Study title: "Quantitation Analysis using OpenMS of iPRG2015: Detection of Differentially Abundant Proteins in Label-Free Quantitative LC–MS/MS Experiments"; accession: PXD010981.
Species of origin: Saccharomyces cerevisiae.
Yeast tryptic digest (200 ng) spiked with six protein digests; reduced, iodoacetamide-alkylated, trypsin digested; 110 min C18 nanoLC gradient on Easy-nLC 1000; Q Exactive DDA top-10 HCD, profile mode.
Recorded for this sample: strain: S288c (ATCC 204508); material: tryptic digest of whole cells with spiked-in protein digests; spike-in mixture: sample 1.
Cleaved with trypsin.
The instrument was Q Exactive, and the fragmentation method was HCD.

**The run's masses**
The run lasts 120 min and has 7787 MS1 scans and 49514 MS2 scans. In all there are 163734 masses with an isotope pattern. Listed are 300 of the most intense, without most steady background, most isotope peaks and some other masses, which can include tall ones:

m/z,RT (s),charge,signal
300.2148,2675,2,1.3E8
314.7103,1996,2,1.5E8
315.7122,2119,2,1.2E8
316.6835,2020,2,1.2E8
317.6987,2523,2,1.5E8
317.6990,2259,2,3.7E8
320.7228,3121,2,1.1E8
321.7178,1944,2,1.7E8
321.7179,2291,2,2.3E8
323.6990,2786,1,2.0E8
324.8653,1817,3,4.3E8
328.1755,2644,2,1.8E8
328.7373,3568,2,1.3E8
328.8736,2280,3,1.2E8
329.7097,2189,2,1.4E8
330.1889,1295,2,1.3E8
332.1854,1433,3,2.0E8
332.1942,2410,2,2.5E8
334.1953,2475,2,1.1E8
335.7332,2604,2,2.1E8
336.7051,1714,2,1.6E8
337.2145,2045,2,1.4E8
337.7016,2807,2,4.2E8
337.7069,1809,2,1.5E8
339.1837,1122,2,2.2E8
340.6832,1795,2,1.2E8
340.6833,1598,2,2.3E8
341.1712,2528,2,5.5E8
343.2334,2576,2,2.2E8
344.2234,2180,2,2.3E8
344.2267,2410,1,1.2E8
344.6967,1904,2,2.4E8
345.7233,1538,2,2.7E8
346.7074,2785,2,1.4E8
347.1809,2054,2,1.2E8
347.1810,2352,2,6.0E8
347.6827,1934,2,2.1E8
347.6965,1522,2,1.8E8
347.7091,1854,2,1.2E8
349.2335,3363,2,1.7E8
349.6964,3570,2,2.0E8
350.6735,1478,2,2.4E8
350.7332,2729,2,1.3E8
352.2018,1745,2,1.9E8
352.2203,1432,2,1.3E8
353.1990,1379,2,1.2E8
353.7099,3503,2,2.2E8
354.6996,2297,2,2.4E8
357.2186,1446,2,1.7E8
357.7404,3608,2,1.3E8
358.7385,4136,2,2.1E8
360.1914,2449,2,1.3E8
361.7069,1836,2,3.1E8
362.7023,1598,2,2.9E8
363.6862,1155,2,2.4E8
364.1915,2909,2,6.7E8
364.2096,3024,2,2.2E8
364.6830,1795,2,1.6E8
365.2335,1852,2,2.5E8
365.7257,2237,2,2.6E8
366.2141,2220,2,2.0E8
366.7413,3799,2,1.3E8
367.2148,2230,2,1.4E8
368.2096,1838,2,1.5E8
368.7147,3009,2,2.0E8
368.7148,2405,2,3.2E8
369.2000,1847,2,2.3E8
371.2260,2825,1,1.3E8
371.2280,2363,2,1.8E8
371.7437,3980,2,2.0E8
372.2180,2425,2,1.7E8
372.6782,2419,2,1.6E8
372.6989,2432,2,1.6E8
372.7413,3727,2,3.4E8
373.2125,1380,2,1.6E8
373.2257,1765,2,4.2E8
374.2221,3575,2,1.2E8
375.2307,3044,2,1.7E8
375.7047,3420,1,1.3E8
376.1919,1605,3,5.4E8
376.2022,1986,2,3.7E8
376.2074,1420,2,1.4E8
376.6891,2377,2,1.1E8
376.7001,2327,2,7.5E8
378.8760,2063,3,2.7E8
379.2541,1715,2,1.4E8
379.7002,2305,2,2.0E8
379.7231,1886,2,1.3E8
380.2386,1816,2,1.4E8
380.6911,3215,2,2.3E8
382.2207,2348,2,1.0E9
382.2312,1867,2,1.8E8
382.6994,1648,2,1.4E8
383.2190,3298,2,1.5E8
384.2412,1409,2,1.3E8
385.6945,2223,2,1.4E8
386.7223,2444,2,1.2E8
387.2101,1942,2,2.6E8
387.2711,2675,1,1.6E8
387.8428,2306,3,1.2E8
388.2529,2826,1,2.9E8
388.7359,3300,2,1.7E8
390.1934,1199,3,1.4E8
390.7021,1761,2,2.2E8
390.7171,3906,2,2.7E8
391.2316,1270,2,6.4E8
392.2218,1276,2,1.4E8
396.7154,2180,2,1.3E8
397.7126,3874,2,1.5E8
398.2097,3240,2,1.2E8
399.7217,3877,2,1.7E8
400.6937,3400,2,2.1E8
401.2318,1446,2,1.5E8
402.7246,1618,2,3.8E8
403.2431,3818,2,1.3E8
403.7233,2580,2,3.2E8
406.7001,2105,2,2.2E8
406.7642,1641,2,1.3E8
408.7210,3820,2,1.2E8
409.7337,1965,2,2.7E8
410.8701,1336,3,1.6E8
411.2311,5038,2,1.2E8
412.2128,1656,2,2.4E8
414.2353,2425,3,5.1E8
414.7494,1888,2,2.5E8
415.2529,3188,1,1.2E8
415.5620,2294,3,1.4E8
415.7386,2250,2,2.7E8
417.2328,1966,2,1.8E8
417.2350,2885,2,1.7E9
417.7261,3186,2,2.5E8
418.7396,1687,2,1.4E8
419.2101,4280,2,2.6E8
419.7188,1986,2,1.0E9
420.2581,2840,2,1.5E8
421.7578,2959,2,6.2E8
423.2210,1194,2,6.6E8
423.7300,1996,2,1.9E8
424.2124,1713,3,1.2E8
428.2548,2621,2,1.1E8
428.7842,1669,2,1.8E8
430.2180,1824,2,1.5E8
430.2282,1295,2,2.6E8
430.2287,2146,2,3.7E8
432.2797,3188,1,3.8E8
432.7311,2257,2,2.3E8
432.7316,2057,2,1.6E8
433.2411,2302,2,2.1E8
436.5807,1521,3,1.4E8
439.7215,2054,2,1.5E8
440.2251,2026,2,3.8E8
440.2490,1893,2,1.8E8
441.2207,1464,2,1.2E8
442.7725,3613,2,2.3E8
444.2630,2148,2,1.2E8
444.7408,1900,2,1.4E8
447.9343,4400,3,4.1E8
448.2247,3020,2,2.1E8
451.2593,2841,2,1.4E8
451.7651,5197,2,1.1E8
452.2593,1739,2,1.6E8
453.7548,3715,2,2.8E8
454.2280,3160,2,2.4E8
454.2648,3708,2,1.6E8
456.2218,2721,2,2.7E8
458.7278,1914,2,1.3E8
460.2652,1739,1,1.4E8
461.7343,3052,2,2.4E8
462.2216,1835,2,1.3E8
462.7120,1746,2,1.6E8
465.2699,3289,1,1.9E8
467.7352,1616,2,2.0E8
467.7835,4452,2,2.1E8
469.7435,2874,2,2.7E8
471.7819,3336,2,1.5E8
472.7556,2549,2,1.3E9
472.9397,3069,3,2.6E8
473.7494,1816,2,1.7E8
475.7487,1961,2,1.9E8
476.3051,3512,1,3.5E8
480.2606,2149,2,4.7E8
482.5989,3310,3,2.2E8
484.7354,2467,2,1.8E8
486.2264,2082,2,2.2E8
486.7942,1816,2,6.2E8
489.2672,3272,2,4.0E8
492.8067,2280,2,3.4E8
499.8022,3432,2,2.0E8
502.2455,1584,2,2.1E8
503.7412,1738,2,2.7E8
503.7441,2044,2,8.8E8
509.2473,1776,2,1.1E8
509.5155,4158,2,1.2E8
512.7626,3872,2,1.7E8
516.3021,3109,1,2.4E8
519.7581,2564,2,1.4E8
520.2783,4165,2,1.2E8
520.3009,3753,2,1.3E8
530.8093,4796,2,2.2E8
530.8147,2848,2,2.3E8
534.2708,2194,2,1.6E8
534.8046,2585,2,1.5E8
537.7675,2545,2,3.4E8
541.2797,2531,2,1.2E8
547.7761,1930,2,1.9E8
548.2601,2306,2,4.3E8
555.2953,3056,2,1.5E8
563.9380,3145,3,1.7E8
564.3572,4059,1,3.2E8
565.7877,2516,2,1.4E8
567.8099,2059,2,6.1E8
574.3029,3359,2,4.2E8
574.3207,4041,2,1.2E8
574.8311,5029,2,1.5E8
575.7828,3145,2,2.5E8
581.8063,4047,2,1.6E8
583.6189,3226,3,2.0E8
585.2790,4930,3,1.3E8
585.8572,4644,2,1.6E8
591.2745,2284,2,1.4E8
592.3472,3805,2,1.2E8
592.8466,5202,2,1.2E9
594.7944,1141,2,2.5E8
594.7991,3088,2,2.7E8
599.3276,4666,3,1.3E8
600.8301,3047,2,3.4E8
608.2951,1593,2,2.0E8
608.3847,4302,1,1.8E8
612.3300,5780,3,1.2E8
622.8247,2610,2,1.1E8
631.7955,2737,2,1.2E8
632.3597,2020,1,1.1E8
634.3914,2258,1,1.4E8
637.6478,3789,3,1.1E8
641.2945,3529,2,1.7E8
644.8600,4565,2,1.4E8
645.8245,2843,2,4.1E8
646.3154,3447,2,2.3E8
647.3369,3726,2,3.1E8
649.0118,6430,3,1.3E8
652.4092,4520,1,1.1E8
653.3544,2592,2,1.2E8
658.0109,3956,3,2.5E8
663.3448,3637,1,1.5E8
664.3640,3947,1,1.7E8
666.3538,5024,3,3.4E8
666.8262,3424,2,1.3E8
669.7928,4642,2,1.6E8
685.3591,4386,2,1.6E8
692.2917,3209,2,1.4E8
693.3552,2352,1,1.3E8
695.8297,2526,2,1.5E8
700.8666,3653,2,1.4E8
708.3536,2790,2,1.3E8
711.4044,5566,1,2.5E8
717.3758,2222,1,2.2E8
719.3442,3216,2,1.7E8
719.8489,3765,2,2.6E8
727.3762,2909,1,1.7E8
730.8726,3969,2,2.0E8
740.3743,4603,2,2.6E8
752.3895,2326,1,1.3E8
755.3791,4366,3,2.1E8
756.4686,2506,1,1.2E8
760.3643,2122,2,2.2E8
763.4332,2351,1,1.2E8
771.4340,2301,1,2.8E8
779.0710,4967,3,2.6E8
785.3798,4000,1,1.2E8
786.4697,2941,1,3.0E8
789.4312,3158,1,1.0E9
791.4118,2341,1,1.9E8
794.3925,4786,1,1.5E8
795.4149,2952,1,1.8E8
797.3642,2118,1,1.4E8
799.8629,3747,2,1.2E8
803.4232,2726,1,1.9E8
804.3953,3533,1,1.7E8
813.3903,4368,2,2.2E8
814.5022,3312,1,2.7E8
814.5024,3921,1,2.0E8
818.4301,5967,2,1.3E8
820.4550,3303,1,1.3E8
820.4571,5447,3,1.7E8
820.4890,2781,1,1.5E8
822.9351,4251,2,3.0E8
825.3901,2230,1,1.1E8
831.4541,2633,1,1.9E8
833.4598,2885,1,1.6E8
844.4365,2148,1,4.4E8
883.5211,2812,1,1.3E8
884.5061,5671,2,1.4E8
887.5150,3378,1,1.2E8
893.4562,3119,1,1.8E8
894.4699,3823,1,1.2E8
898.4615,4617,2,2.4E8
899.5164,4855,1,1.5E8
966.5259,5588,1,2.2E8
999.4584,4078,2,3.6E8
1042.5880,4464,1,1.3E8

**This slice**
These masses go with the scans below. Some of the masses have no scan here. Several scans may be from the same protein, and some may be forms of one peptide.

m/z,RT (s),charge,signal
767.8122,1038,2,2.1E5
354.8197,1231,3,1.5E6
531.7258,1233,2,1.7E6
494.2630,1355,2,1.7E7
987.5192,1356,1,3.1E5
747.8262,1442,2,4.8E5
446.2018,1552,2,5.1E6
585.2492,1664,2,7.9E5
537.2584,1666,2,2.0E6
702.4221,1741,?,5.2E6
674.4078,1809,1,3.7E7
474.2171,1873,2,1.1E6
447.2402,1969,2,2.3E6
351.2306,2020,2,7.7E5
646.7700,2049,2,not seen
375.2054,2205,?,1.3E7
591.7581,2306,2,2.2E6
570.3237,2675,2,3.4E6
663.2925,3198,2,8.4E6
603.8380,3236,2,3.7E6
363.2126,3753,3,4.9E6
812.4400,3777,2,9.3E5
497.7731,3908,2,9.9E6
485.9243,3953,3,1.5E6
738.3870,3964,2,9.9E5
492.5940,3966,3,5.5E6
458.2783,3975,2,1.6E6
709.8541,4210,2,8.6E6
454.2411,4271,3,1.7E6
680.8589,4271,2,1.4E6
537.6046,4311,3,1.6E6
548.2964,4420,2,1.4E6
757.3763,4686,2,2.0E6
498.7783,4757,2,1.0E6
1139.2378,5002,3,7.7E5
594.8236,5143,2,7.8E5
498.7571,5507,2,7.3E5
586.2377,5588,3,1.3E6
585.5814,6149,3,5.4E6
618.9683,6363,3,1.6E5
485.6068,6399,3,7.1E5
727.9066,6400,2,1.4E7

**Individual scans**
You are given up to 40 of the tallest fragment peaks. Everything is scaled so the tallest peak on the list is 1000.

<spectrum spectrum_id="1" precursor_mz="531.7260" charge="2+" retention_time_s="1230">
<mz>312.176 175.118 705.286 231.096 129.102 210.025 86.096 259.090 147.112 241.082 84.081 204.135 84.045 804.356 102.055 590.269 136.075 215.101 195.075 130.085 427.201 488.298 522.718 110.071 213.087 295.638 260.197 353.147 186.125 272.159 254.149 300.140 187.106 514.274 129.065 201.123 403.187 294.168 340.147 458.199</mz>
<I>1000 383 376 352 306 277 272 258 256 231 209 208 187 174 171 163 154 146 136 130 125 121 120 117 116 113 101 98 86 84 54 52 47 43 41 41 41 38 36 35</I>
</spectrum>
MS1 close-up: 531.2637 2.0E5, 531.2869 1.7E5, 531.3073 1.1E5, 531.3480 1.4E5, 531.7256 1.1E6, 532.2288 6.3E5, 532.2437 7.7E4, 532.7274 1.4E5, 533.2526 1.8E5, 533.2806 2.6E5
What each peak is: 175.12 is y1 +R, 312.18 is y2 +H, 427.20 is y3 +D, 590.27 is y4 +Y, 295.64 is y4++, 705.29 is y5 +D, 353.15 is y5++, 804.36 is y6 +V, 259.09 is b2 +EE, 458.20 is y7-H2O++, 241.08 is b2-H2O, 340.15 is b3-H2O, 102.06 is a1, 231.10 is a2, 522.72 is precursor-H2O++, 187.11 is internal VD-CO, 215.10 is internal VD, 84.05 is immonium E-H2O, 110.07 is immonium H, 136.08 is immonium Y
Interpretation: EEVDYDHR
Match confidence: 99%
Protein: Multifunctional protein URA2 (URA2, P07259)

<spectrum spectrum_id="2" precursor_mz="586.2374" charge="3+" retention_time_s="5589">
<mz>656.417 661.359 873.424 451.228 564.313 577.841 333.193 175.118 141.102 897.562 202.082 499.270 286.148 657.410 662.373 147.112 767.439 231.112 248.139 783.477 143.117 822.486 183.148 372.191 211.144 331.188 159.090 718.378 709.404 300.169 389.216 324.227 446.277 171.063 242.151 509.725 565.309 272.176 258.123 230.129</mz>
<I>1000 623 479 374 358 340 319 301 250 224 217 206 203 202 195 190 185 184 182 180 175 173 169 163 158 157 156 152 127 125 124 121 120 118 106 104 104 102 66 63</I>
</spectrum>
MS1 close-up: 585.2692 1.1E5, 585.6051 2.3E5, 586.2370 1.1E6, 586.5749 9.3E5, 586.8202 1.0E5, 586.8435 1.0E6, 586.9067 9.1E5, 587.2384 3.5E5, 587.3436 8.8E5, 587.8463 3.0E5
What each peak is: -
Interpretation: unknown

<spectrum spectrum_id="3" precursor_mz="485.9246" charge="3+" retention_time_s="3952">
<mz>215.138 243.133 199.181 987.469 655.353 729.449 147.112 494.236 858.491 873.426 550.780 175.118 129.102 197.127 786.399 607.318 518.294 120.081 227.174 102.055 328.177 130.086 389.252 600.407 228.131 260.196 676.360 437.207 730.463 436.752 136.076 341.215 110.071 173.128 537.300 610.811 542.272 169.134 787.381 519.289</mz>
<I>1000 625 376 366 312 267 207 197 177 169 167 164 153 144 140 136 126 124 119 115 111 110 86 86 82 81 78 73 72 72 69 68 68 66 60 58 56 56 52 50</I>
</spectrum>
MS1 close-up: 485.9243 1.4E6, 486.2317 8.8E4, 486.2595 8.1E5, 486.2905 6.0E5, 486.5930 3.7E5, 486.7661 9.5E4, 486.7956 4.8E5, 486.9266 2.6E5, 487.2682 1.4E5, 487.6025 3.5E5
What each peak is: 175.12 is y1 +R, 389.25 is y3 +TI, 518.29 is y4 +E, 655.35 is y5 +H, 328.18 is y5++, 786.40 is y6 +M, 873.43 is y7 +S, 987.47 is y8 +N, 494.24 is y8++, 550.78 is y9++ +I, 607.32 is y10++ +L, 243.13 is b2 +LE, 542.27 is y9-NH3++, 215.14 is a2, 199.18 is internal LI-CO, 227.17 is internal LI, 102.06 is immonium E, 110.07 is immonium H
Interpretation: LELINSMHETIR
Match confidence: 99%
Protein: Coatomer subunit alpha (COP1, P53622)

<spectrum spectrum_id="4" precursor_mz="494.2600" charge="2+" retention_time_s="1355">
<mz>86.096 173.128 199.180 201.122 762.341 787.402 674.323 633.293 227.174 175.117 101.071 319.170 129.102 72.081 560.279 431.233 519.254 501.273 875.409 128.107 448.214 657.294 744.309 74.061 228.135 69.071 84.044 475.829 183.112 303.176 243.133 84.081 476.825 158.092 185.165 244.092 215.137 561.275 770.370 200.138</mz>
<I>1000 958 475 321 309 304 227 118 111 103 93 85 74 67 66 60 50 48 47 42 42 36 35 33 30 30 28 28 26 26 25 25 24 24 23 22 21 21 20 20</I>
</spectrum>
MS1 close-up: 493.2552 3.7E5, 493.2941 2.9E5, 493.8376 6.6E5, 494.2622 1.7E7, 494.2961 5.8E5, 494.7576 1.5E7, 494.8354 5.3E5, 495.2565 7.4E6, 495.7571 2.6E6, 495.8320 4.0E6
What each peak is: 175.12 is y1 +R, 303.18 is y2 +Q, 431.23 is y3 +Q, 560.28 is y4 +E, 674.32 is y5 +N, 787.40 is y6 +I, 201.12 is b2 +TV, 158.09 is y1-NH3, 657.29 is y5-NH3, 770.37 is y6-NH3, 183.11 is b2-H2O, 74.06 is a1, 173.13 is a2, 200.14 is internal IN-CO, 228.14 is internal IN, 244.09 is internal NE, 72.08 is immonium V, 84.04 is immonium E-H2O, 86.10 is immonium L/I, 101.07 is immonium Q
Interpretation: TVINEQQR
Match confidence: 99%
Protein: Large ribosomal subunit protein uL29A (RPL35A, P0CX84)

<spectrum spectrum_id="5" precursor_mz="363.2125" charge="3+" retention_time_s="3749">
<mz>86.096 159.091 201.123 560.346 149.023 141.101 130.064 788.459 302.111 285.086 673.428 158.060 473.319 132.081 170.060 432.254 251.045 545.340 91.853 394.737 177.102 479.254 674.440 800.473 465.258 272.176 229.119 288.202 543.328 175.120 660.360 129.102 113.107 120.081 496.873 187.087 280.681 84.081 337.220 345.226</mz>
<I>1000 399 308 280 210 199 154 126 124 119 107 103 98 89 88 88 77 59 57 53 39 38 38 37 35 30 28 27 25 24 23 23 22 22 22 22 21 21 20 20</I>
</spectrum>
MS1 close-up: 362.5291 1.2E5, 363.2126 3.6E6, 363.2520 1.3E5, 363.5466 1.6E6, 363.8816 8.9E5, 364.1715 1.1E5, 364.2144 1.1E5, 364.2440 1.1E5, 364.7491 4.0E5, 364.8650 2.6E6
What each peak is: 473.32 is y4, 560.35 is y5 +S, 280.68 is y5++, 673.43 is y6 +I, 337.22 is y6++, 788.46 is y7 +D, 394.74 is y7++, 129.10 is y1-H2O, 543.33 is y5-NH3, 479.25 is y8-NH3++, 272.18 is a2, 201.12 is internal IS, 229.12 is internal DI, 302.11 is internal WD, 84.08 is immonium K-NH3, 86.10 is immonium L/I, 159.09 is immonium W
Interpretation: IWDISGLRK
Match confidence: 98%
Protein: Coatomer subunit alpha (COP1, P53622)

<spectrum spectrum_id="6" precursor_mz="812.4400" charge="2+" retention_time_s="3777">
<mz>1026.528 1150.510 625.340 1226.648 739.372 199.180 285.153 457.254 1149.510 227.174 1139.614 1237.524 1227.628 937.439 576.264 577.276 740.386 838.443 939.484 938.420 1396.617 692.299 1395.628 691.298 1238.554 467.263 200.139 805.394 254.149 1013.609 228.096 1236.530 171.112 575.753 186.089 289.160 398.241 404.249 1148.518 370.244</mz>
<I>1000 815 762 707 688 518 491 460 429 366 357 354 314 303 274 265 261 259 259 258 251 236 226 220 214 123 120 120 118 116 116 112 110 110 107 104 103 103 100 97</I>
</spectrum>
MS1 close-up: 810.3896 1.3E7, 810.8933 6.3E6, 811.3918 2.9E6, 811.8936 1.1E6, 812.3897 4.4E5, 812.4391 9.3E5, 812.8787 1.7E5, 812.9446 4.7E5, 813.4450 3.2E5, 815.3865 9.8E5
What each peak is: 289.16 is y2 +NR, 457.25 is y4 +PA, 625.34 is y6 +PA, 739.37 is y7 +N, 838.44 is y8 +V, 939.48 is y9 +T, 1026.53 is y10 +S, 1139.61 is y11 +L, 1226.65 is y12 +S, 171.11 is b2 +VA, 285.15 is b3 +N, 398.24 is b4 +L, 467.26 is b5-H2O, 370.24 is a4, 186.09 is internal AN
Interpretation: VANLSLSTVNPAPANR
Match confidence: 99%
Protein: Adenylate cyclase (CYR1, P08678)

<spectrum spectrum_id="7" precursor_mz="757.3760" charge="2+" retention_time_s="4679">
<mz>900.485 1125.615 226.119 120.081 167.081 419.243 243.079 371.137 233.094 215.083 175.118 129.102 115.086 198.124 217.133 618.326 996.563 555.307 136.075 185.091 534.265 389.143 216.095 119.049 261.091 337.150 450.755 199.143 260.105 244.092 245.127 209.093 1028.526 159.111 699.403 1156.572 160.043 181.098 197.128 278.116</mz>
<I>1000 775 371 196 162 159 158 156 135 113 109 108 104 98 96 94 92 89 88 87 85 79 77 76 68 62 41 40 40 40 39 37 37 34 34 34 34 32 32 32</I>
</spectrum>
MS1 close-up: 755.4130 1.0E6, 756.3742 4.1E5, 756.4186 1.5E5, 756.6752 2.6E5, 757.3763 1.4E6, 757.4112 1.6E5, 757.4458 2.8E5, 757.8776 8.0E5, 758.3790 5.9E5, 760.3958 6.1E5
What each peak is: 175.12 is y1 +R, 419.24 is y3 +IM, 534.27 is y4 +D, 900.49 is y8, 450.76 is y8++, 1125.62 is y10 +PQ, 261.09 is b2 +EM, 389.14 is b3 +Q, 618.33 is y11-H2O++, 243.08 is b2-H2O, 371.14 is b3-H2O, 233.09 is a2, 198.12 is internal QP-CO, 226.12 is internal QP, 260.11 is internal MQ
Interpretation: EMQPQPGLVDIMR
Match confidence: 99%
Protein: Uncharacterized hydrolase YOR131C (YOR131C, Q12486)

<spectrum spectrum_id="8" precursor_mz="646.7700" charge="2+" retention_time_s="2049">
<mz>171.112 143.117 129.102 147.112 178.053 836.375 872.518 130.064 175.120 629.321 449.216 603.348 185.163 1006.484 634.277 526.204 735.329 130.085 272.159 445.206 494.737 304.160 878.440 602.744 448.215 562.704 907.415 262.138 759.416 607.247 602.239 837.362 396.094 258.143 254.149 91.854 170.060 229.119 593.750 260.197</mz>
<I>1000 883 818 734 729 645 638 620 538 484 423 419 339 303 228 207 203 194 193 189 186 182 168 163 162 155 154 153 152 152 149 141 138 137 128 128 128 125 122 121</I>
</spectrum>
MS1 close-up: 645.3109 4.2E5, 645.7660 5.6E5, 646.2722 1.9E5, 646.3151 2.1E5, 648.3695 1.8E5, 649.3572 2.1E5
What each peak is: -
Interpretation: no peptide assigned

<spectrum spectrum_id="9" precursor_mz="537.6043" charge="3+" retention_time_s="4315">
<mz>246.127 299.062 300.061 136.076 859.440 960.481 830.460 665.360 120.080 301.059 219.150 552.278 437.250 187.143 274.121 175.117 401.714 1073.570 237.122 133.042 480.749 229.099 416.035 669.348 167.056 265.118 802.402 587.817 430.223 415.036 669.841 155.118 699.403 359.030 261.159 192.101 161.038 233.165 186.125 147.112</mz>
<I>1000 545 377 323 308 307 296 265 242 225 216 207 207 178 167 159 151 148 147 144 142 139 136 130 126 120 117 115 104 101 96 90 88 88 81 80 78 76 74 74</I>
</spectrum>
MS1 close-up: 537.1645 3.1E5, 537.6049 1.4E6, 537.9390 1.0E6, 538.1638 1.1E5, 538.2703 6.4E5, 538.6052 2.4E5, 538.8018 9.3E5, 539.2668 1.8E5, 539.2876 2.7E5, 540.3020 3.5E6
What each peak is: 175.12 is y1 +R, 437.25 is y3 +YV, 552.28 is y4 +D, 665.36 is y5 +L, 401.71 is y6++ +H, 859.44 is y7 +G, 430.22 is y7++, 960.48 is y8 +T, 480.75 is y8++, 1073.57 is y9 +L, 587.82 is y10++ +T, 669.35 is y11++ +Y, 274.12 is b2 +C[Carbamidomethyl]L, 133.04 is a1, 246.13 is a2, 237.12 is internal YT-CO, 265.12 is internal YT, 136.08 is immonium Y
Interpretation: C[Carbamidomethyl]LYTLTGHLDYVR
Match confidence: 99%
Protein: Coatomer subunit alpha (COP1, P53622)

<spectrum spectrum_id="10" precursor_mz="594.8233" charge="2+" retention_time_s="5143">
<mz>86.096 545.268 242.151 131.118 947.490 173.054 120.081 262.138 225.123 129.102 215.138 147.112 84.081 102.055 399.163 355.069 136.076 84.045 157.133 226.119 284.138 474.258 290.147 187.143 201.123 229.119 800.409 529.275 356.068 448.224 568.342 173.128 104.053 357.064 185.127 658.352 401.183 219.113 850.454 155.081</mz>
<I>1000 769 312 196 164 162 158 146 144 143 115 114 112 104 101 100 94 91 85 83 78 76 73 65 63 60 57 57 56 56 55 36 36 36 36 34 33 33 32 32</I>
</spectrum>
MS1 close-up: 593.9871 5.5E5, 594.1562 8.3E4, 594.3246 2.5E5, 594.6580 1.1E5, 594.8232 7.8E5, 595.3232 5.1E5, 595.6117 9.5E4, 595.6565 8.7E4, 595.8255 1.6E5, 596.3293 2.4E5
What each peak is: 147.11 is y1 +K, 262.14 is y2 +D, 448.22 is y3 +W, 545.27 is y4 +P, 658.35 is y5 +I, 947.49 is y8 +FAA, 474.26 is y8++, 242.15 is b2 +IQ, 129.10 is y1-H2O, 529.28 is y9-H2O++, 225.12 is b2-NH3, 157.13 is internal AI-CO, 185.13 is internal AI, 219.11 is internal FA, 284.14 is internal PW, 290.15 is internal FAA, 399.16 is internal PWD, 84.05 is immonium Q-NH3, 84.08 is immonium K-NH3, 86.10 is immonium L/I, 120.08 is immonium F
Interpretation: IQFAAIPWDK
Match confidence: 99%
Protein: Pre-mRNA-splicing factor PRP21 (PRP21, P32524)

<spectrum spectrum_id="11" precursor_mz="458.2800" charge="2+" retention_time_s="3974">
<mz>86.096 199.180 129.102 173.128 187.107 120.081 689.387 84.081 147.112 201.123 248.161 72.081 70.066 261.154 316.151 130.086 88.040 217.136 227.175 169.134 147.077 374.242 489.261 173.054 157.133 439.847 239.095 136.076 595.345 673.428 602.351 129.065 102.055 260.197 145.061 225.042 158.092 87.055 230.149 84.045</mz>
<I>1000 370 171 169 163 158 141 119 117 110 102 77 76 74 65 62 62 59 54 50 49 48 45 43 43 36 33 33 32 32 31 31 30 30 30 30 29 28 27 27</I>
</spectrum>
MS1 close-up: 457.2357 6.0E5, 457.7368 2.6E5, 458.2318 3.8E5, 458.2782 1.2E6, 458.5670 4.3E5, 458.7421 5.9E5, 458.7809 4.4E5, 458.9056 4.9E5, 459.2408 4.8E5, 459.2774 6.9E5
What each peak is: 147.11 is y1 +K, 261.15 is y2 +N, 374.24 is y3 +L, 489.26 is y4 +D, 602.35 is y5 +L, 689.39 is y6 +S, 227.18 is b2 +LI, 129.10 is y1-H2O, 130.09 is y1-NH3, 199.18 is a2, 173.13 is internal IS-CO, 201.12 is internal IS, 316.15 is internal SLD, 84.08 is immonium K-NH3, 86.10 is immonium L/I, 87.06 is immonium N, 88.04 is immonium D
Interpretation: LISLDLNK
Match confidence: 90%

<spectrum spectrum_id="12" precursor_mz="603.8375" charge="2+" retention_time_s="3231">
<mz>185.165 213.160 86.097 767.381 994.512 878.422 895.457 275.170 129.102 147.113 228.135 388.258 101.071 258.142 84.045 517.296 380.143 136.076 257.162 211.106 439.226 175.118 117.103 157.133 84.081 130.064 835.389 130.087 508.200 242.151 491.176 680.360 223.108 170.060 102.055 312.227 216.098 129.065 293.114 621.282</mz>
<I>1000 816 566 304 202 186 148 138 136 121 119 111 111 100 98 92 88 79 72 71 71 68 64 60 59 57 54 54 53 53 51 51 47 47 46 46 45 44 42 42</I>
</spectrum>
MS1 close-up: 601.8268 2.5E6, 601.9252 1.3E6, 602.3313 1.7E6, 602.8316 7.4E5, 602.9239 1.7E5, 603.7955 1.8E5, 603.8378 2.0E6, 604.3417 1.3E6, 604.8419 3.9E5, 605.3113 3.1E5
What each peak is: 147.11 is y1 +K, 275.17 is y2 +Q, 388.26 is y3 +I, 517.30 is y4 +E, 680.36 is y5 +Y, 767.38 is y6 +S, 895.46 is y7 +Q, 994.51 is y8 +V, 213.16 is b2 +VL, 312.23 is b3 +V, 129.10 is y1-H2O, 130.09 is y1-NH3, 257.16 is y2-H2O, 258.14 is y2-NH3, 878.42 is y7-NH3, 439.23 is y7-H2O++, 185.17 is a2, 216.10 is internal QS, 228.14 is internal VQ, 242.15 is internal IQ, 293.11 is internal YE, 380.14 is internal SYE, 508.20 is internal QSYE, 84.05 is immonium E-H2O, 84.08 is immonium K-NH3, 86.10 is immonium L/I, 101.07 is immonium Q, 102.06 is immonium E, 136.08 is immonium Y
Interpretation: VLVQSYEIQK
Match confidence: 99%
Protein: Uncharacterized protein YGL082W (YGL082W, P53155)

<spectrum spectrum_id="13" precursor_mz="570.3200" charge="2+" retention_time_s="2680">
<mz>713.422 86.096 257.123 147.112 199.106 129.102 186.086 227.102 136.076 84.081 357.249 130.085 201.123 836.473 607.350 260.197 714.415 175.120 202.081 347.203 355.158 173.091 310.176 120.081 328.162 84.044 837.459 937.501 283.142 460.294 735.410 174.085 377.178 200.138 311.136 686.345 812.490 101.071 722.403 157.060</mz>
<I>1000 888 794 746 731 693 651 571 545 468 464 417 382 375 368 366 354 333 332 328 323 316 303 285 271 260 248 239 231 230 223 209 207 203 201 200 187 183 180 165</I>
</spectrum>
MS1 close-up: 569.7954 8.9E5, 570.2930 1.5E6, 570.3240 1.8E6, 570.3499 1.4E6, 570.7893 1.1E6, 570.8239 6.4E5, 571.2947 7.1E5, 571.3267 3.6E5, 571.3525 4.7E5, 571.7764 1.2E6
What each peak is: -
Interpretation: no peptide assigned

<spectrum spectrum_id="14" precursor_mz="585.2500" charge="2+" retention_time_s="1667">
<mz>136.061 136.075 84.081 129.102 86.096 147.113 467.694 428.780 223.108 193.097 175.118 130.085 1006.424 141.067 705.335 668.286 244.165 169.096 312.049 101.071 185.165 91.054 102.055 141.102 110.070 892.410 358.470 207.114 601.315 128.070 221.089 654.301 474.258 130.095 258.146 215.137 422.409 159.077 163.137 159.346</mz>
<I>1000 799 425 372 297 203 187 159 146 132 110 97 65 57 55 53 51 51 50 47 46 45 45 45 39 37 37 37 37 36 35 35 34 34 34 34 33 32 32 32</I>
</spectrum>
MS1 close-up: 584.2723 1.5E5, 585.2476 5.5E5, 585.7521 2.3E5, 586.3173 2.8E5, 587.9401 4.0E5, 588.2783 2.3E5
What each peak is: 147.11 is y1 +K, 705.34 is y6, 1006.42 is y9 +GDE, 221.09 is b2 +YG, 129.10 is y1-H2O, 130.09 is y1-NH3, 193.10 is a2, 84.08 is immonium K-NH3, 86.10 is immonium L/I, 102.06 is immonium E, 136.08 is immonium Y
Interpretation: YGDETDDNIK
Match confidence: 60%
Lower-ranked matches: other (40%)
Protein: Adenylate cyclase (CYR1, P08678), if the peptide is right

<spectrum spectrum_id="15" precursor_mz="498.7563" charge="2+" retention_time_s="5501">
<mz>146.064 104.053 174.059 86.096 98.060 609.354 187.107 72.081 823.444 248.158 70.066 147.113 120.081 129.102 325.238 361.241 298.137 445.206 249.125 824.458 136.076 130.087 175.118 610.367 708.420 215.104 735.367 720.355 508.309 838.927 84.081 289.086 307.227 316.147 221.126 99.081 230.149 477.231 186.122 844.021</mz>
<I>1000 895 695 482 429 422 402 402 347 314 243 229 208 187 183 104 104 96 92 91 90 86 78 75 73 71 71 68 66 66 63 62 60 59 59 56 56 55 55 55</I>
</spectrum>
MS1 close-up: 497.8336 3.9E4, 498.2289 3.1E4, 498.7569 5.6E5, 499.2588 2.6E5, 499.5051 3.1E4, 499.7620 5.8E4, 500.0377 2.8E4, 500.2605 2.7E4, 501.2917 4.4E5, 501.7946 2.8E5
What each peak is: 147.11 is y1 +K, 248.16 is y2 +T, 361.24 is y3 +L, 508.31 is y4 +F, 609.35 is y5 +T, 708.42 is y6 +V, 823.44 is y7 +D, 174.06 is b1 +[Acetyl]-M, 289.09 is b2 +D, 129.10 is y1-H2O, 130.09 is y1-NH3, 230.15 is y2-H2O, 146.06 is a1, 298.14 is internal DVT-H2O, 316.15 is internal DVT, 72.08 is immonium V, 84.08 is immonium K-NH3, 86.10 is immonium L/I, 104.05 is immonium M, 120.08 is immonium F
Interpretation: [Acetyl]-MDVTFLTK
Match confidence: 99%
Protein: Uncharacterized protein YGL082W (YGL082W, P53155)

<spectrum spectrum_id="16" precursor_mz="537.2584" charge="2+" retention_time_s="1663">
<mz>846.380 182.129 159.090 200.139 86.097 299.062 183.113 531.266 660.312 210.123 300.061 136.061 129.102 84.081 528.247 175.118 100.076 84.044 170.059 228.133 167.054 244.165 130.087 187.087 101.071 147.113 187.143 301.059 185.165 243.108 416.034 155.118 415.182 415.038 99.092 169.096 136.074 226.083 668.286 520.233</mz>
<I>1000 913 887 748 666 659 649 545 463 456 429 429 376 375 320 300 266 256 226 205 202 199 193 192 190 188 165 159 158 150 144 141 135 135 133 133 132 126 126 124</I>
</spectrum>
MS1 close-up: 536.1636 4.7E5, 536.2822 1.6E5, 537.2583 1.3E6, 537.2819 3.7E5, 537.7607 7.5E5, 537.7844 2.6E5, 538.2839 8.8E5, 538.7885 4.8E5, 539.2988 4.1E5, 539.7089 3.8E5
What each peak is: 175.12 is y1 +R, 531.27 is y4 +NQN, 660.31 is y5 +E, 846.38 is y6 +W, 228.13 is b2 +QV, 415.18 is y6-NH3++, 210.12 is b2-H2O, 101.07 is a1, 200.14 is a2, 528.25 is precursor-H2O++, 84.04 is immonium E-H2O, 159.09 is immonium W
Interpretation: QVWENQNR
Match confidence: 98%
Protein: TATA-box-binding protein (SPT15, P13393)

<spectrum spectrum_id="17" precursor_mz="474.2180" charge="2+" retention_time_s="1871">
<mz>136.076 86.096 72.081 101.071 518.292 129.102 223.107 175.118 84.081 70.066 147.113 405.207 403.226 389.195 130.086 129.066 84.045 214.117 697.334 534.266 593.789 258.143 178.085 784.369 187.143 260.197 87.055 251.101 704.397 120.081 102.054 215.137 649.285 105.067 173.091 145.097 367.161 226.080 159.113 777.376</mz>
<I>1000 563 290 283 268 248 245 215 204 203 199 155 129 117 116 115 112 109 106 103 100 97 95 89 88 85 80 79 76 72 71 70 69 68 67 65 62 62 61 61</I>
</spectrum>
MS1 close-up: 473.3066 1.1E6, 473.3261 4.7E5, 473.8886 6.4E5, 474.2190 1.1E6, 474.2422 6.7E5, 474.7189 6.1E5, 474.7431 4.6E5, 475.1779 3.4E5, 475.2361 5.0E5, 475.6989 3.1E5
What each peak is: 147.11 is y1 +K, 403.23 is y4 +GAQ, 534.27 is y5 +M, 697.33 is y6 +Y, 784.37 is y7 +S, 251.10 is b2 +YS, 129.10 is y1-H2O, 130.09 is y1-NH3, 258.14 is y2-NH3, 223.11 is a2, 84.05 is immonium Q-NH3, 84.08 is immonium K-NH3, 101.07 is immonium Q, 136.08 is immonium Y
Interpretation: YSYMGAQK
Match confidence: 99%
Protein: Uncharacterized protein YGL082W (YGL082W, P53155)

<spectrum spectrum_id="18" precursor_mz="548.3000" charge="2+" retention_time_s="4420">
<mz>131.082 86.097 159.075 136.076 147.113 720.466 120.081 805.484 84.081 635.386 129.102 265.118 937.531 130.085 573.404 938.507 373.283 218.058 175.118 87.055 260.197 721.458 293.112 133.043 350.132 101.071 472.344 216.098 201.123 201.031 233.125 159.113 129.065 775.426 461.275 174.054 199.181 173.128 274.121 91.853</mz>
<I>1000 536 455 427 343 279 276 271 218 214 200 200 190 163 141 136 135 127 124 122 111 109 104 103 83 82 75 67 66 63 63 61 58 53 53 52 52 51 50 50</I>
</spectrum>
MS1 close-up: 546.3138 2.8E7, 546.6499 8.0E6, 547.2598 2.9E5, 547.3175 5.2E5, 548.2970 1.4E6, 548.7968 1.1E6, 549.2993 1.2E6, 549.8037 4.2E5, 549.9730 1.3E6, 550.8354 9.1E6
What each peak is: 147.11 is y1 +K, 260.20 is y2 +L, 373.28 is y3 +L, 472.34 is y4 +V, 573.40 is y5 +T, 720.47 is y6 +F, 937.53 is y8 +GC[Carbamidomethyl], 159.08 is b2 +SA, 216.10 is b3 +G, 129.10 is y1-H2O, 130.09 is y1-NH3, 131.08 is a2, 101.07 is internal AG-CO, 129.07 is internal AG, 173.13 is internal TV-CO, 201.12 is internal TV, 218.06 is internal GC[Carbamidomethyl], 461.28 is internal FTVL, 84.08 is immonium K-NH3, 86.10 is immonium L/I, 120.08 is immonium F, 133.04 is immonium C(cam)
Interpretation: SAGC[Carbamidomethyl]FTVLLK
Match confidence: 90%
Protein: Uncharacterized hydrolase YOR131C (YOR131C, Q12486)

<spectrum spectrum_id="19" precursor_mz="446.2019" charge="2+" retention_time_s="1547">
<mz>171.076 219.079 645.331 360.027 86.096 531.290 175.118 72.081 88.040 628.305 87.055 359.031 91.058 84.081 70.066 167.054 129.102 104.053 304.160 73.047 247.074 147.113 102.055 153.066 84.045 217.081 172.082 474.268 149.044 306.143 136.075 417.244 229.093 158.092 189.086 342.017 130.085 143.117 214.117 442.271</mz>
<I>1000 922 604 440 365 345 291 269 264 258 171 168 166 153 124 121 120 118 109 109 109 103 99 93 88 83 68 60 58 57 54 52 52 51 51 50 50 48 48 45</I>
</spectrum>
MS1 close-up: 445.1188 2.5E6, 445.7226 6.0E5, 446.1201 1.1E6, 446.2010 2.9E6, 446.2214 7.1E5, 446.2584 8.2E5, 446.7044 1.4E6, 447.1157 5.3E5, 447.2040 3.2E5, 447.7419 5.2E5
What each peak is: 175.12 is y1 +R, 304.16 is y2 +E, 417.24 is y3 +I, 474.27 is y4 +G, 531.29 is y5 +G, 645.33 is y6 +N, 247.07 is b2 +DM, 158.09 is y1-NH3, 628.31 is y6-NH3, 88.04 is a1, 219.08 is a2, 229.09 is internal NGG, 84.05 is immonium E-H2O, 86.10 is immonium L/I, 87.06 is immonium N, 102.06 is immonium E, 104.05 is immonium M
Interpretation: DMNGGIER
Match confidence: 99%
Protein: Multifunctional protein URA2 (URA2, P07259)

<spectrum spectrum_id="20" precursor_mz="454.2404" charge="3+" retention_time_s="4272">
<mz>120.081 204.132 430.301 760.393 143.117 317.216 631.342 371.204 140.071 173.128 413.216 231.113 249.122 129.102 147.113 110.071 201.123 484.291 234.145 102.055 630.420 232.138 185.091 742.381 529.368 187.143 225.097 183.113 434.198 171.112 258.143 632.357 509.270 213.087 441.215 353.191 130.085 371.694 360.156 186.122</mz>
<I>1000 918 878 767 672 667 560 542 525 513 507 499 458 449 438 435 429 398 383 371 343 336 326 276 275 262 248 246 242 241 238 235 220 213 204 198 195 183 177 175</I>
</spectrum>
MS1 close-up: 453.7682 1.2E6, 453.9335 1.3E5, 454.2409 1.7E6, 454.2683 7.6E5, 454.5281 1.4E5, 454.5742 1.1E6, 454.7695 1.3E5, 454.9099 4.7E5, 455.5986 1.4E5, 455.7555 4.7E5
What each peak is: 147.11 is y1 +K, 234.15 is y2 +S, 371.20 is y3 +H, 484.29 is y4 +L, 760.39 is y6 +EF, 509.27 is y9++ +SGL, 129.10 is y1-H2O, 130.09 is y1-NH3, 353.19 is y3-H2O, 742.38 is y6-H2O, 371.69 is y6-H2O++, 213.09 is b2-H2O, 102.06 is a1, 258.14 is internal LSG, 110.07 is immonium H, 120.08 is immonium F
Interpretation: ETLSGLEFLHSK
Match confidence: 99%
Protein: Serine/threonine-protein kinase STE20 (STE20, Q03497)

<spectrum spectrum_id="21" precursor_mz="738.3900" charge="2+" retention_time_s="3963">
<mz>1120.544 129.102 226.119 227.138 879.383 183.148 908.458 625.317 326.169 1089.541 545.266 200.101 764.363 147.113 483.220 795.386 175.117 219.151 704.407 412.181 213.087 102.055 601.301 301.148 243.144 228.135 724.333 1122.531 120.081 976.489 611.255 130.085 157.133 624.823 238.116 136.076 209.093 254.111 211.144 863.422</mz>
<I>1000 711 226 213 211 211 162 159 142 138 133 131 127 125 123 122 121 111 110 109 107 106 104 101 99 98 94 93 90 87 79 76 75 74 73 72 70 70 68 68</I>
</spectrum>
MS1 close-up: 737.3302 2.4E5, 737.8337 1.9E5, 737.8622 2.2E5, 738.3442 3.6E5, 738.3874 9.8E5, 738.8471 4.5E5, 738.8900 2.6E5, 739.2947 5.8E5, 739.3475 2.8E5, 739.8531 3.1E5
What each peak is: 175.12 is y1 +R, 611.26 is y4 +EC[Carbamidomethyl]F, 724.33 is y5 +I, 795.39 is y6 +A, 908.46 is y7 +I, 1120.54 is y9 +PD, 624.82 is y10++ +K, 228.14 is b2 +LN, 326.17 is internal PDI, 102.06 is immonium E, 120.08 is immonium F
Interpretation: LNKPDIAIEC[Carbamidomethyl]FR
Match confidence: 90%
Protein: Coatomer subunit alpha (COP1, P53622)

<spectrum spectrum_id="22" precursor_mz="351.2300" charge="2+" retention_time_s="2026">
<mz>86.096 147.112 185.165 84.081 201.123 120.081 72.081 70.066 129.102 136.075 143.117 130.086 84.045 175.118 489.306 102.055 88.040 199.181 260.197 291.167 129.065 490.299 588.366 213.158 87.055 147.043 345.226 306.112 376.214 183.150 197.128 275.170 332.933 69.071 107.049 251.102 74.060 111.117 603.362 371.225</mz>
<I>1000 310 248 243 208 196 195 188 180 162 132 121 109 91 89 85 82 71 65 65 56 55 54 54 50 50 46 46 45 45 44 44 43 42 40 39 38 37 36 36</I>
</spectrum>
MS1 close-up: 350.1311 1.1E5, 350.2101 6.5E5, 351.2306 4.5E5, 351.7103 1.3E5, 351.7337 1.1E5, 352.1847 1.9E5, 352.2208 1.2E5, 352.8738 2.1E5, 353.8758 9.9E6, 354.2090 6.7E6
What each peak is: 147.11 is y1 +K, 275.17 is y3 +GA, 376.21 is y4 +T, 489.31 is y5 +L, 588.37 is y6 +V, 213.16 is b2 +IV, 129.10 is y1-H2O, 130.09 is y1-NH3, 201.12 is y2-NH3, 185.17 is a2, 129.07 is internal GA, 371.23 is internal VLTG, 72.08 is immonium V, 74.06 is immonium T, 84.08 is immonium K-NH3, 86.10 is immonium L/I
Interpretation: IVLTGAK
Match confidence: 98%
Protein: TATA-box-binding protein (SPT15, P13393)

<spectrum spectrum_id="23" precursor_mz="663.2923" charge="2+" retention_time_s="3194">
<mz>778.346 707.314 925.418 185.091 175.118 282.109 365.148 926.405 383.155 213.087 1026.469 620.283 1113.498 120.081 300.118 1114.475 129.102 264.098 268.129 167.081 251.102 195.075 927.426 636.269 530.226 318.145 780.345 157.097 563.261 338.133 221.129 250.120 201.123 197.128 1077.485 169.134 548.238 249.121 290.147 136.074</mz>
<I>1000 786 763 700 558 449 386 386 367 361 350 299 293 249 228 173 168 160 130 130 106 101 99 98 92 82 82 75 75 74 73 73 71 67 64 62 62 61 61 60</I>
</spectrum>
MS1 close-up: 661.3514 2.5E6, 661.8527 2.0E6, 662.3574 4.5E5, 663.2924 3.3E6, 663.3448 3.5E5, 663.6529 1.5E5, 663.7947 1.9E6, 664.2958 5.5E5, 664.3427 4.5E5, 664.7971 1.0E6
What each peak is: 175.12 is y1 +R, 290.15 is y2 +D, 563.26 is y4 +C[Carbamidomethyl]L, 620.28 is y5 +G, 707.31 is y6 +S, 778.35 is y7 +A, 925.42 is y8 +F, 1026.47 is y9 +T, 1113.50 is y10 +S, 213.09 is b2 +DP, 300.12 is b3 +S, 548.24 is b5 +TF, 195.08 is b2-H2O, 282.11 is b3-H2O, 383.16 is b4-H2O, 530.23 is b5-H2O, 185.09 is a2, 221.13 is internal TF-CO, 249.12 is internal TF, 120.08 is immonium F
Interpretation: DPSTFASGC[Carbamidomethyl]LDR
Match confidence: 99%
Protein: Coatomer subunit beta' (SEC27, P41811)

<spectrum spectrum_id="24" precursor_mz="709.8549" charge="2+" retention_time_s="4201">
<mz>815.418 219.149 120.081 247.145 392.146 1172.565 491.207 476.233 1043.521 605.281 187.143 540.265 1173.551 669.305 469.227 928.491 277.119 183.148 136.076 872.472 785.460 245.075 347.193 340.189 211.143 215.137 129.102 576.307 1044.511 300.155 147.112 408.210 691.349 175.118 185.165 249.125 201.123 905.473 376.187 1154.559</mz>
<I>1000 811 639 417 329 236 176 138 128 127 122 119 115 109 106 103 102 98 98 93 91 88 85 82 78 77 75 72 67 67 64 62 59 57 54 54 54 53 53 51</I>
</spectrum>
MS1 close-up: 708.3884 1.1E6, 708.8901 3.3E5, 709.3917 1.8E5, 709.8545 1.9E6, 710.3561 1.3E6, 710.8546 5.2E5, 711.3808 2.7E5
What each peak is: 147.11 is y1 +K, 347.19 is y3 +AE, 476.23 is y4 +E, 605.28 is y5 +E, 815.42 is y7 +PI, 408.21 is y7++, 928.49 is y8 +I, 1043.52 is y9 +D, 1172.57 is y10 +E, 247.15 is b2 +VF, 376.19 is b3 +E, 491.21 is b4 +D, 129.10 is y1-H2O, 1154.56 is y10-H2O, 219.15 is a2, 183.15 is internal IP-CO, 211.14 is internal IP, 245.08 is internal ED, 249.13 is internal FE-CO, 277.12 is internal FE, 340.19 is internal PIE, 392.15 is internal FED, 469.23 is internal PIEE, 540.27 is internal PIEEA, 669.31 is internal PIEEAE, 120.08 is immonium F
Interpretation: VFEDIPIEEAEK
Match confidence: 99%
Protein: Hsp90 co-chaperone Cdc37 (CDC37, P06101)

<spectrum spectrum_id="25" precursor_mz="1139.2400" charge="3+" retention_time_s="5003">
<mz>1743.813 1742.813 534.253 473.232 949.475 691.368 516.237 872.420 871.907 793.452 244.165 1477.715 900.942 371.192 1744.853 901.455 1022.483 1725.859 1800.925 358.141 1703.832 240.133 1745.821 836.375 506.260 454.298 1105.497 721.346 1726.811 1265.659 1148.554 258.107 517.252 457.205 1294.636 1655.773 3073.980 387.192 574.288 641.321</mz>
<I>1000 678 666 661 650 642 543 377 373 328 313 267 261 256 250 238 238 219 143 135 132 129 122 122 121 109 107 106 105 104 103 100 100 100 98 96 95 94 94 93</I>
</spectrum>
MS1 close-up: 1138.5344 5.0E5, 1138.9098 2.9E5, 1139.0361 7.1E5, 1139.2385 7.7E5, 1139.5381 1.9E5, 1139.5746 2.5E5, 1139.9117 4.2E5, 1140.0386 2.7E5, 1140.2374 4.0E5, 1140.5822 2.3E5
What each peak is: 244.17 is y2 +PK, 454.30 is y4 +PI, 793.45 is y7 +PQN, 1265.66 is y11, 1703.83 is y15, 900.94 is y16++ +P, 949.48 is y17++ +P, 1294.64 is y24++, 258.11 is b2 +QE, 371.19 is b3 +L, 240.13 is internal APA, 358.14 is internal PME, 457.21 is internal PMEV
Interpretation: QELPMEVPKEPAPAPPPEPDMNNLPQNPIPK selected as M+1
Match confidence: 90%
Protein: Bromodomain-containing factor 1 (BDF1, P35817)

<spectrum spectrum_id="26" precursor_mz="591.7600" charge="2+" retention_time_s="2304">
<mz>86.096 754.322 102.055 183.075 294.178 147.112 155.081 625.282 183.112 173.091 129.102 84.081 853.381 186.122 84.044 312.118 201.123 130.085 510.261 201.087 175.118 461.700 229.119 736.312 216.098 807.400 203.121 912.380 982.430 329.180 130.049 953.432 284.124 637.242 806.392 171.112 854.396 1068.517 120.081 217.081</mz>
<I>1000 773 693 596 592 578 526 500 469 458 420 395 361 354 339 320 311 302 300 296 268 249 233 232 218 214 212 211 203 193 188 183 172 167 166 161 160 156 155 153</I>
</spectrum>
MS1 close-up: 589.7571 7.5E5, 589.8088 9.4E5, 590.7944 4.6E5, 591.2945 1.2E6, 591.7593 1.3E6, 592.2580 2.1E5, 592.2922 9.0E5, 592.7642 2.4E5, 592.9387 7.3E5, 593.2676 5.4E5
What each peak is: 147.11 is y1 +K, 294.18 is y2 +F, 510.26 is y4 +SE, 625.28 is y5 +D, 754.32 is y6 +E, 853.38 is y7 +V, 982.43 is y8 +E, 201.09 is b2 +EA, 129.10 is y1-H2O, 130.09 is y1-NH3, 736.31 is y6-H2O, 183.08 is b2-H2O, 312.12 is b3-H2O, 102.06 is a1, 173.09 is a2, 201.12 is internal EV-CO, 217.08 is internal SE, 229.12 is internal EV, 84.04 is immonium E-H2O, 84.08 is immonium K-NH3, 120.08 is immonium F
Interpretation: EAEVEDSEFK
Match confidence: 99%
Protein: Coatomer subunit beta' (SEC27, P41811)

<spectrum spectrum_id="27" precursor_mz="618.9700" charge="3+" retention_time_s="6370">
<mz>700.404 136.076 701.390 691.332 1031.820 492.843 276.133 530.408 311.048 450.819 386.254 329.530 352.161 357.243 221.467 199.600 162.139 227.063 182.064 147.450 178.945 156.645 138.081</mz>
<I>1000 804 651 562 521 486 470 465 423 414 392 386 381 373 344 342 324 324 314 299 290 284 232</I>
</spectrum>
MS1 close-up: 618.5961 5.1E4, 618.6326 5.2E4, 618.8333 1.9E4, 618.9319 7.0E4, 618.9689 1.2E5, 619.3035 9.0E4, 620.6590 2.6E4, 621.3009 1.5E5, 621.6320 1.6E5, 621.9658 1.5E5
What each peak is: -
Interpretation: not identified

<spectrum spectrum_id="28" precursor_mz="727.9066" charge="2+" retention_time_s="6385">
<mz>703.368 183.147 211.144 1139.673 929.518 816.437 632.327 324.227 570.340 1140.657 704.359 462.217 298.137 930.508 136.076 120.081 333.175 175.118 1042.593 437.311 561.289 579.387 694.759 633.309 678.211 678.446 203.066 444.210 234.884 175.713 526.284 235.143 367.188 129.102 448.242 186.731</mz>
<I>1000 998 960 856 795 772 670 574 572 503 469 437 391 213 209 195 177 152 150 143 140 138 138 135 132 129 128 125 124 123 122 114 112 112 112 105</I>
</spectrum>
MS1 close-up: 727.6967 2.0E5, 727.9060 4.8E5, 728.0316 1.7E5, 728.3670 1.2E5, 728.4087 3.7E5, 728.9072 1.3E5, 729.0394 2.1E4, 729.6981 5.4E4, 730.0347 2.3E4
What each peak is: 333.18 is y3 +EGK, 462.22 is y4 +E, 561.29 is y5 +V, 632.33 is y6 +A, 703.37 is y7 +A, 816.44 is y8 +L, 929.52 is y9 +L, 1139.67 is y11 +PL, 570.34 is y11++, 203.07 is b2 +DS, 526.28 is b5 +LPL, 129.10 is y1-H2O, 444.21 is y4-H2O, 298.14 is b3-H2O, 183.15 is internal LP-CO, 211.14 is internal LP, 324.23 is internal LPL, 437.31 is internal LPLL, 579.39 is internal PLLLAA
Interpretation: DSLPLLLAAVEEGK
Match confidence: 99%
Protein: Multifunctional protein URA2 (URA2, P07259)

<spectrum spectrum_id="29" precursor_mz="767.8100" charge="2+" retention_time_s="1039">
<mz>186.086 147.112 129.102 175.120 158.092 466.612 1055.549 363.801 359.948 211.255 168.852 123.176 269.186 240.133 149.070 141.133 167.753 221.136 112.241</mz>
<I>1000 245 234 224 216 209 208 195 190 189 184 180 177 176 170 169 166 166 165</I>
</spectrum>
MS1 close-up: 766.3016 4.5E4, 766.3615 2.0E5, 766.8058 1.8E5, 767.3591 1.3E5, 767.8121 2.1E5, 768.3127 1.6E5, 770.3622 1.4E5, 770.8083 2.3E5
What each peak is: -
Interpretation: unassigned

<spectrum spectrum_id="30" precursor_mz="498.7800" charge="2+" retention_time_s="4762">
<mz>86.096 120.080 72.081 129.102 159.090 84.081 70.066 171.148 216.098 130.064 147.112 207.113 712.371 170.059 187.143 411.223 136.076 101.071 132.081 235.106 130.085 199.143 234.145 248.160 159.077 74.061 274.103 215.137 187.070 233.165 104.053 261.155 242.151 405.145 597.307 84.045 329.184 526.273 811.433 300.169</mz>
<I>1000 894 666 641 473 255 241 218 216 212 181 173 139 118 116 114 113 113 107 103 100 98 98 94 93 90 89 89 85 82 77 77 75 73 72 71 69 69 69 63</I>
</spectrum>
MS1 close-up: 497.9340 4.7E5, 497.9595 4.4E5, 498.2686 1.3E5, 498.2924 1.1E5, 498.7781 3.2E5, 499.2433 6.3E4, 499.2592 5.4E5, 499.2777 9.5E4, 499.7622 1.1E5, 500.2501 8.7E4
What each peak is: 147.11 is y1 +K, 261.16 is y2 +N, 235.11 is b2 +FS, 129.10 is y1-H2O, 130.09 is y1-NH3, 207.11 is a2, 84.05 is immonium Q-NH3, 84.08 is immonium K-NH3, 86.10 is immonium L/I, 101.07 is immonium Q, 120.08 is immonium F
Interpretation: FSFLQLNK
Match confidence: 90%
Protein: Adenylate cyclase (CYR1, P08678)

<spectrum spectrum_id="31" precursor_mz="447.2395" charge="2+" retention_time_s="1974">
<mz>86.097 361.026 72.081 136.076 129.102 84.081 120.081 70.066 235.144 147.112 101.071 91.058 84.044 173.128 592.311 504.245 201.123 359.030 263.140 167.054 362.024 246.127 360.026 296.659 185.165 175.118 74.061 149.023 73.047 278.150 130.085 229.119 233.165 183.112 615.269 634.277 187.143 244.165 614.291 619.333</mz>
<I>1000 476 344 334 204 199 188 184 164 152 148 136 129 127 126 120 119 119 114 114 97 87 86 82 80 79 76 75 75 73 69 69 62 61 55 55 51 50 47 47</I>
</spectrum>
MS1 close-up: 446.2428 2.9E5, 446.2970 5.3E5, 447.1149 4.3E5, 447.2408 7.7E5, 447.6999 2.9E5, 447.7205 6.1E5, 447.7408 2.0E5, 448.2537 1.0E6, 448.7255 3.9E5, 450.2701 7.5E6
What each peak is: 147.11 is y1 +K, 592.31 is y5, 296.66 is y5++, 201.12 is b2 +IS, 129.10 is y1-H2O, 130.09 is y1-NH3, 183.11 is b2-H2O, 173.13 is a2, 70.07 is immonium P, 74.06 is immonium T, 84.08 is immonium K-NH3, 86.10 is immonium L/I, 136.08 is immonium Y
Interpretation: ISTPYNAK
Match confidence: 90%
Protein: Serine/threonine-protein kinase STE20 (STE20, Q03497)

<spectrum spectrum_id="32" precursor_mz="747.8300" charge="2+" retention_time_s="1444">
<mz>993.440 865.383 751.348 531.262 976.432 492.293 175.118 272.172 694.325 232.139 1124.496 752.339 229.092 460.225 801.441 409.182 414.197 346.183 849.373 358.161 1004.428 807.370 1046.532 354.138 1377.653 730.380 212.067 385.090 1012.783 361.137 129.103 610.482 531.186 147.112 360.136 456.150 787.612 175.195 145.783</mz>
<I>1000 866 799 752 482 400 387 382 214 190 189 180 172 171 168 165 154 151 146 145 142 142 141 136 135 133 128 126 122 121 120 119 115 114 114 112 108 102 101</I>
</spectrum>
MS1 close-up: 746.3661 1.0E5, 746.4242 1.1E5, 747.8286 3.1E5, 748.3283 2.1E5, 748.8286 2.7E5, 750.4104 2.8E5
What each peak is: 175.12 is y1 +R, 232.14 is y2 +G, 346.18 is y3 +N, 460.23 is y4 +N, 531.26 is y5 +A, 694.33 is y6 +Y, 751.35 is y7 +G, 865.38 is y8 +N, 993.44 is y9 +Q, 1124.50 is y10 +M, 976.43 is y9-NH3, 354.14 is b4-NH3, 229.09 is internal NN
Interpretation: AANNMQNGYANNGR
Match confidence: 99%
Protein: Uncharacterized protein YGL082W (YGL082W, P53155)

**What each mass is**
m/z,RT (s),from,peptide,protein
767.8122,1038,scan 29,no label,-
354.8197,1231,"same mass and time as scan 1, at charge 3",EEVDYDHR,URA2
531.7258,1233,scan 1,EEVDYDHR,URA2
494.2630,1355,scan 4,TVINEQQR,RPL35A
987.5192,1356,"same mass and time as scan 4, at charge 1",TVINEQQR,RPL35A
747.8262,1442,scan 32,AANNMQNGYANNGR,YGL082W
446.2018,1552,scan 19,DMNGGIER,URA2
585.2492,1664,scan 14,YGDETDDNIK (uncertain),"CYR1, if the peptide is right"
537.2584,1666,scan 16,QVWENQNR,SPT15
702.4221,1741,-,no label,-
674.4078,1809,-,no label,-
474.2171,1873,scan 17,YSYMGAQK,YGL082W
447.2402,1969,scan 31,ISTPYNAK,STE20
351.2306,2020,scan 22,IVLTGAK,SPT15
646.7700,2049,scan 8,no label,-
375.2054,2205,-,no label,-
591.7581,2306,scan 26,EAEVEDSEFK,SEC27
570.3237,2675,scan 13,no label,-
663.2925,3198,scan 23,DPSTFASGC[Carbamidomethyl]LDR,SEC27
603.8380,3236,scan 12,VLVQSYEIQK,YGL082W
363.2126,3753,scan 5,IWDISGLRK,COP1
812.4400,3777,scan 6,VANLSLSTVNPAPANR,CYR1
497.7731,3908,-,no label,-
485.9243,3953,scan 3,LELINSMHETIR,COP1
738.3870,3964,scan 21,LNKPDIAIEC[Carbamidomethyl]FR,COP1
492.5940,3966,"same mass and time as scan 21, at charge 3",LNKPDIAIEC[Carbamidomethyl]FR,COP1
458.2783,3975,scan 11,LISLDLNK,-
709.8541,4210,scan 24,VFEDIPIEEAEK,CDC37
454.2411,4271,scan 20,ETLSGLEFLHSK,STE20
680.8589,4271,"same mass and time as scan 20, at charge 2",ETLSGLEFLHSK,STE20
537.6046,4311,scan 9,C[Carbamidomethyl]LYTLTGHLDYVR,COP1
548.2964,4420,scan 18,SAGC[Carbamidomethyl]FTVLLK,YOR131C
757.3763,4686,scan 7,EMQPQPGLVDIMR,YOR131C
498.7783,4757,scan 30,FSFLQLNK,CYR1
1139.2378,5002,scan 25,QELPMEVPKEPAPAPPPEPDMNNLPQNPIPK selected as M+1,BDF1
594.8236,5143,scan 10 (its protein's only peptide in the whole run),IQFAAIPWDK,PRP21 (rests on one peptide)
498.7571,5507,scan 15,[Acetyl]-MDVTFLTK,YGL082W
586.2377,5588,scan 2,no label,-
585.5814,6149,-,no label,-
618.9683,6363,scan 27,no label,-
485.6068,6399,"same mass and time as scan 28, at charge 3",DSLPLLLAAVEEGK,URA2
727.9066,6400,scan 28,DSLPLLLAAVEEGK,URA2

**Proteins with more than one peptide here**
- Scans 1, 19 and 28: 3 peptides of Multifunctional protein URA2 (URA2, P07259). These scans cover residues 1742-1755, 1802-1809 and 2181-2188 of its 2214 residues.
- Scans 3, 5, 9 and 21: 4 peptides of Coatomer subunit alpha (COP1, P53622). These scans cover residues 87-99, 163-171, 522-533 and 1003-1014 of its 1201 residues.
- Scans 6 and 30: 2 peptides of Adenylate cyclase (CYR1, P08678). These scans cover residues 194-209 and 1438-1445 of its 2026 residues. Scan 14 may belong here too.
- Scans 7 and 18: 2 peptides of Uncharacterized hydrolase YOR131C (YOR131C, Q12486). These scans cover residues 78-90 and 172-181 of its 218 residues.
- Scans 12, 15, 17 and 32: 4 peptides of Uncharacterized protein YGL082W (YGL082W, P53155). These scans cover residues 1-8, 145-162 and 327-340 of its 381 residues.
- Scans 16 and 22: 2 peptides of TATA-box-binding protein (SPT15, P13393). These scans cover residues 24-31 and 212-218 of its 240 residues.
- Scans 20 and 31: 2 peptides of Serine/threonine-protein kinase STE20 (STE20, Q03497). These scans cover residues 337-344 and 722-733 of its 939 residues.
- Scans 23 and 26: 2 peptides of Coatomer subunit beta' (SEC27, P41811). These scans cover residues 152-163 and 840-849 of its 889 residues.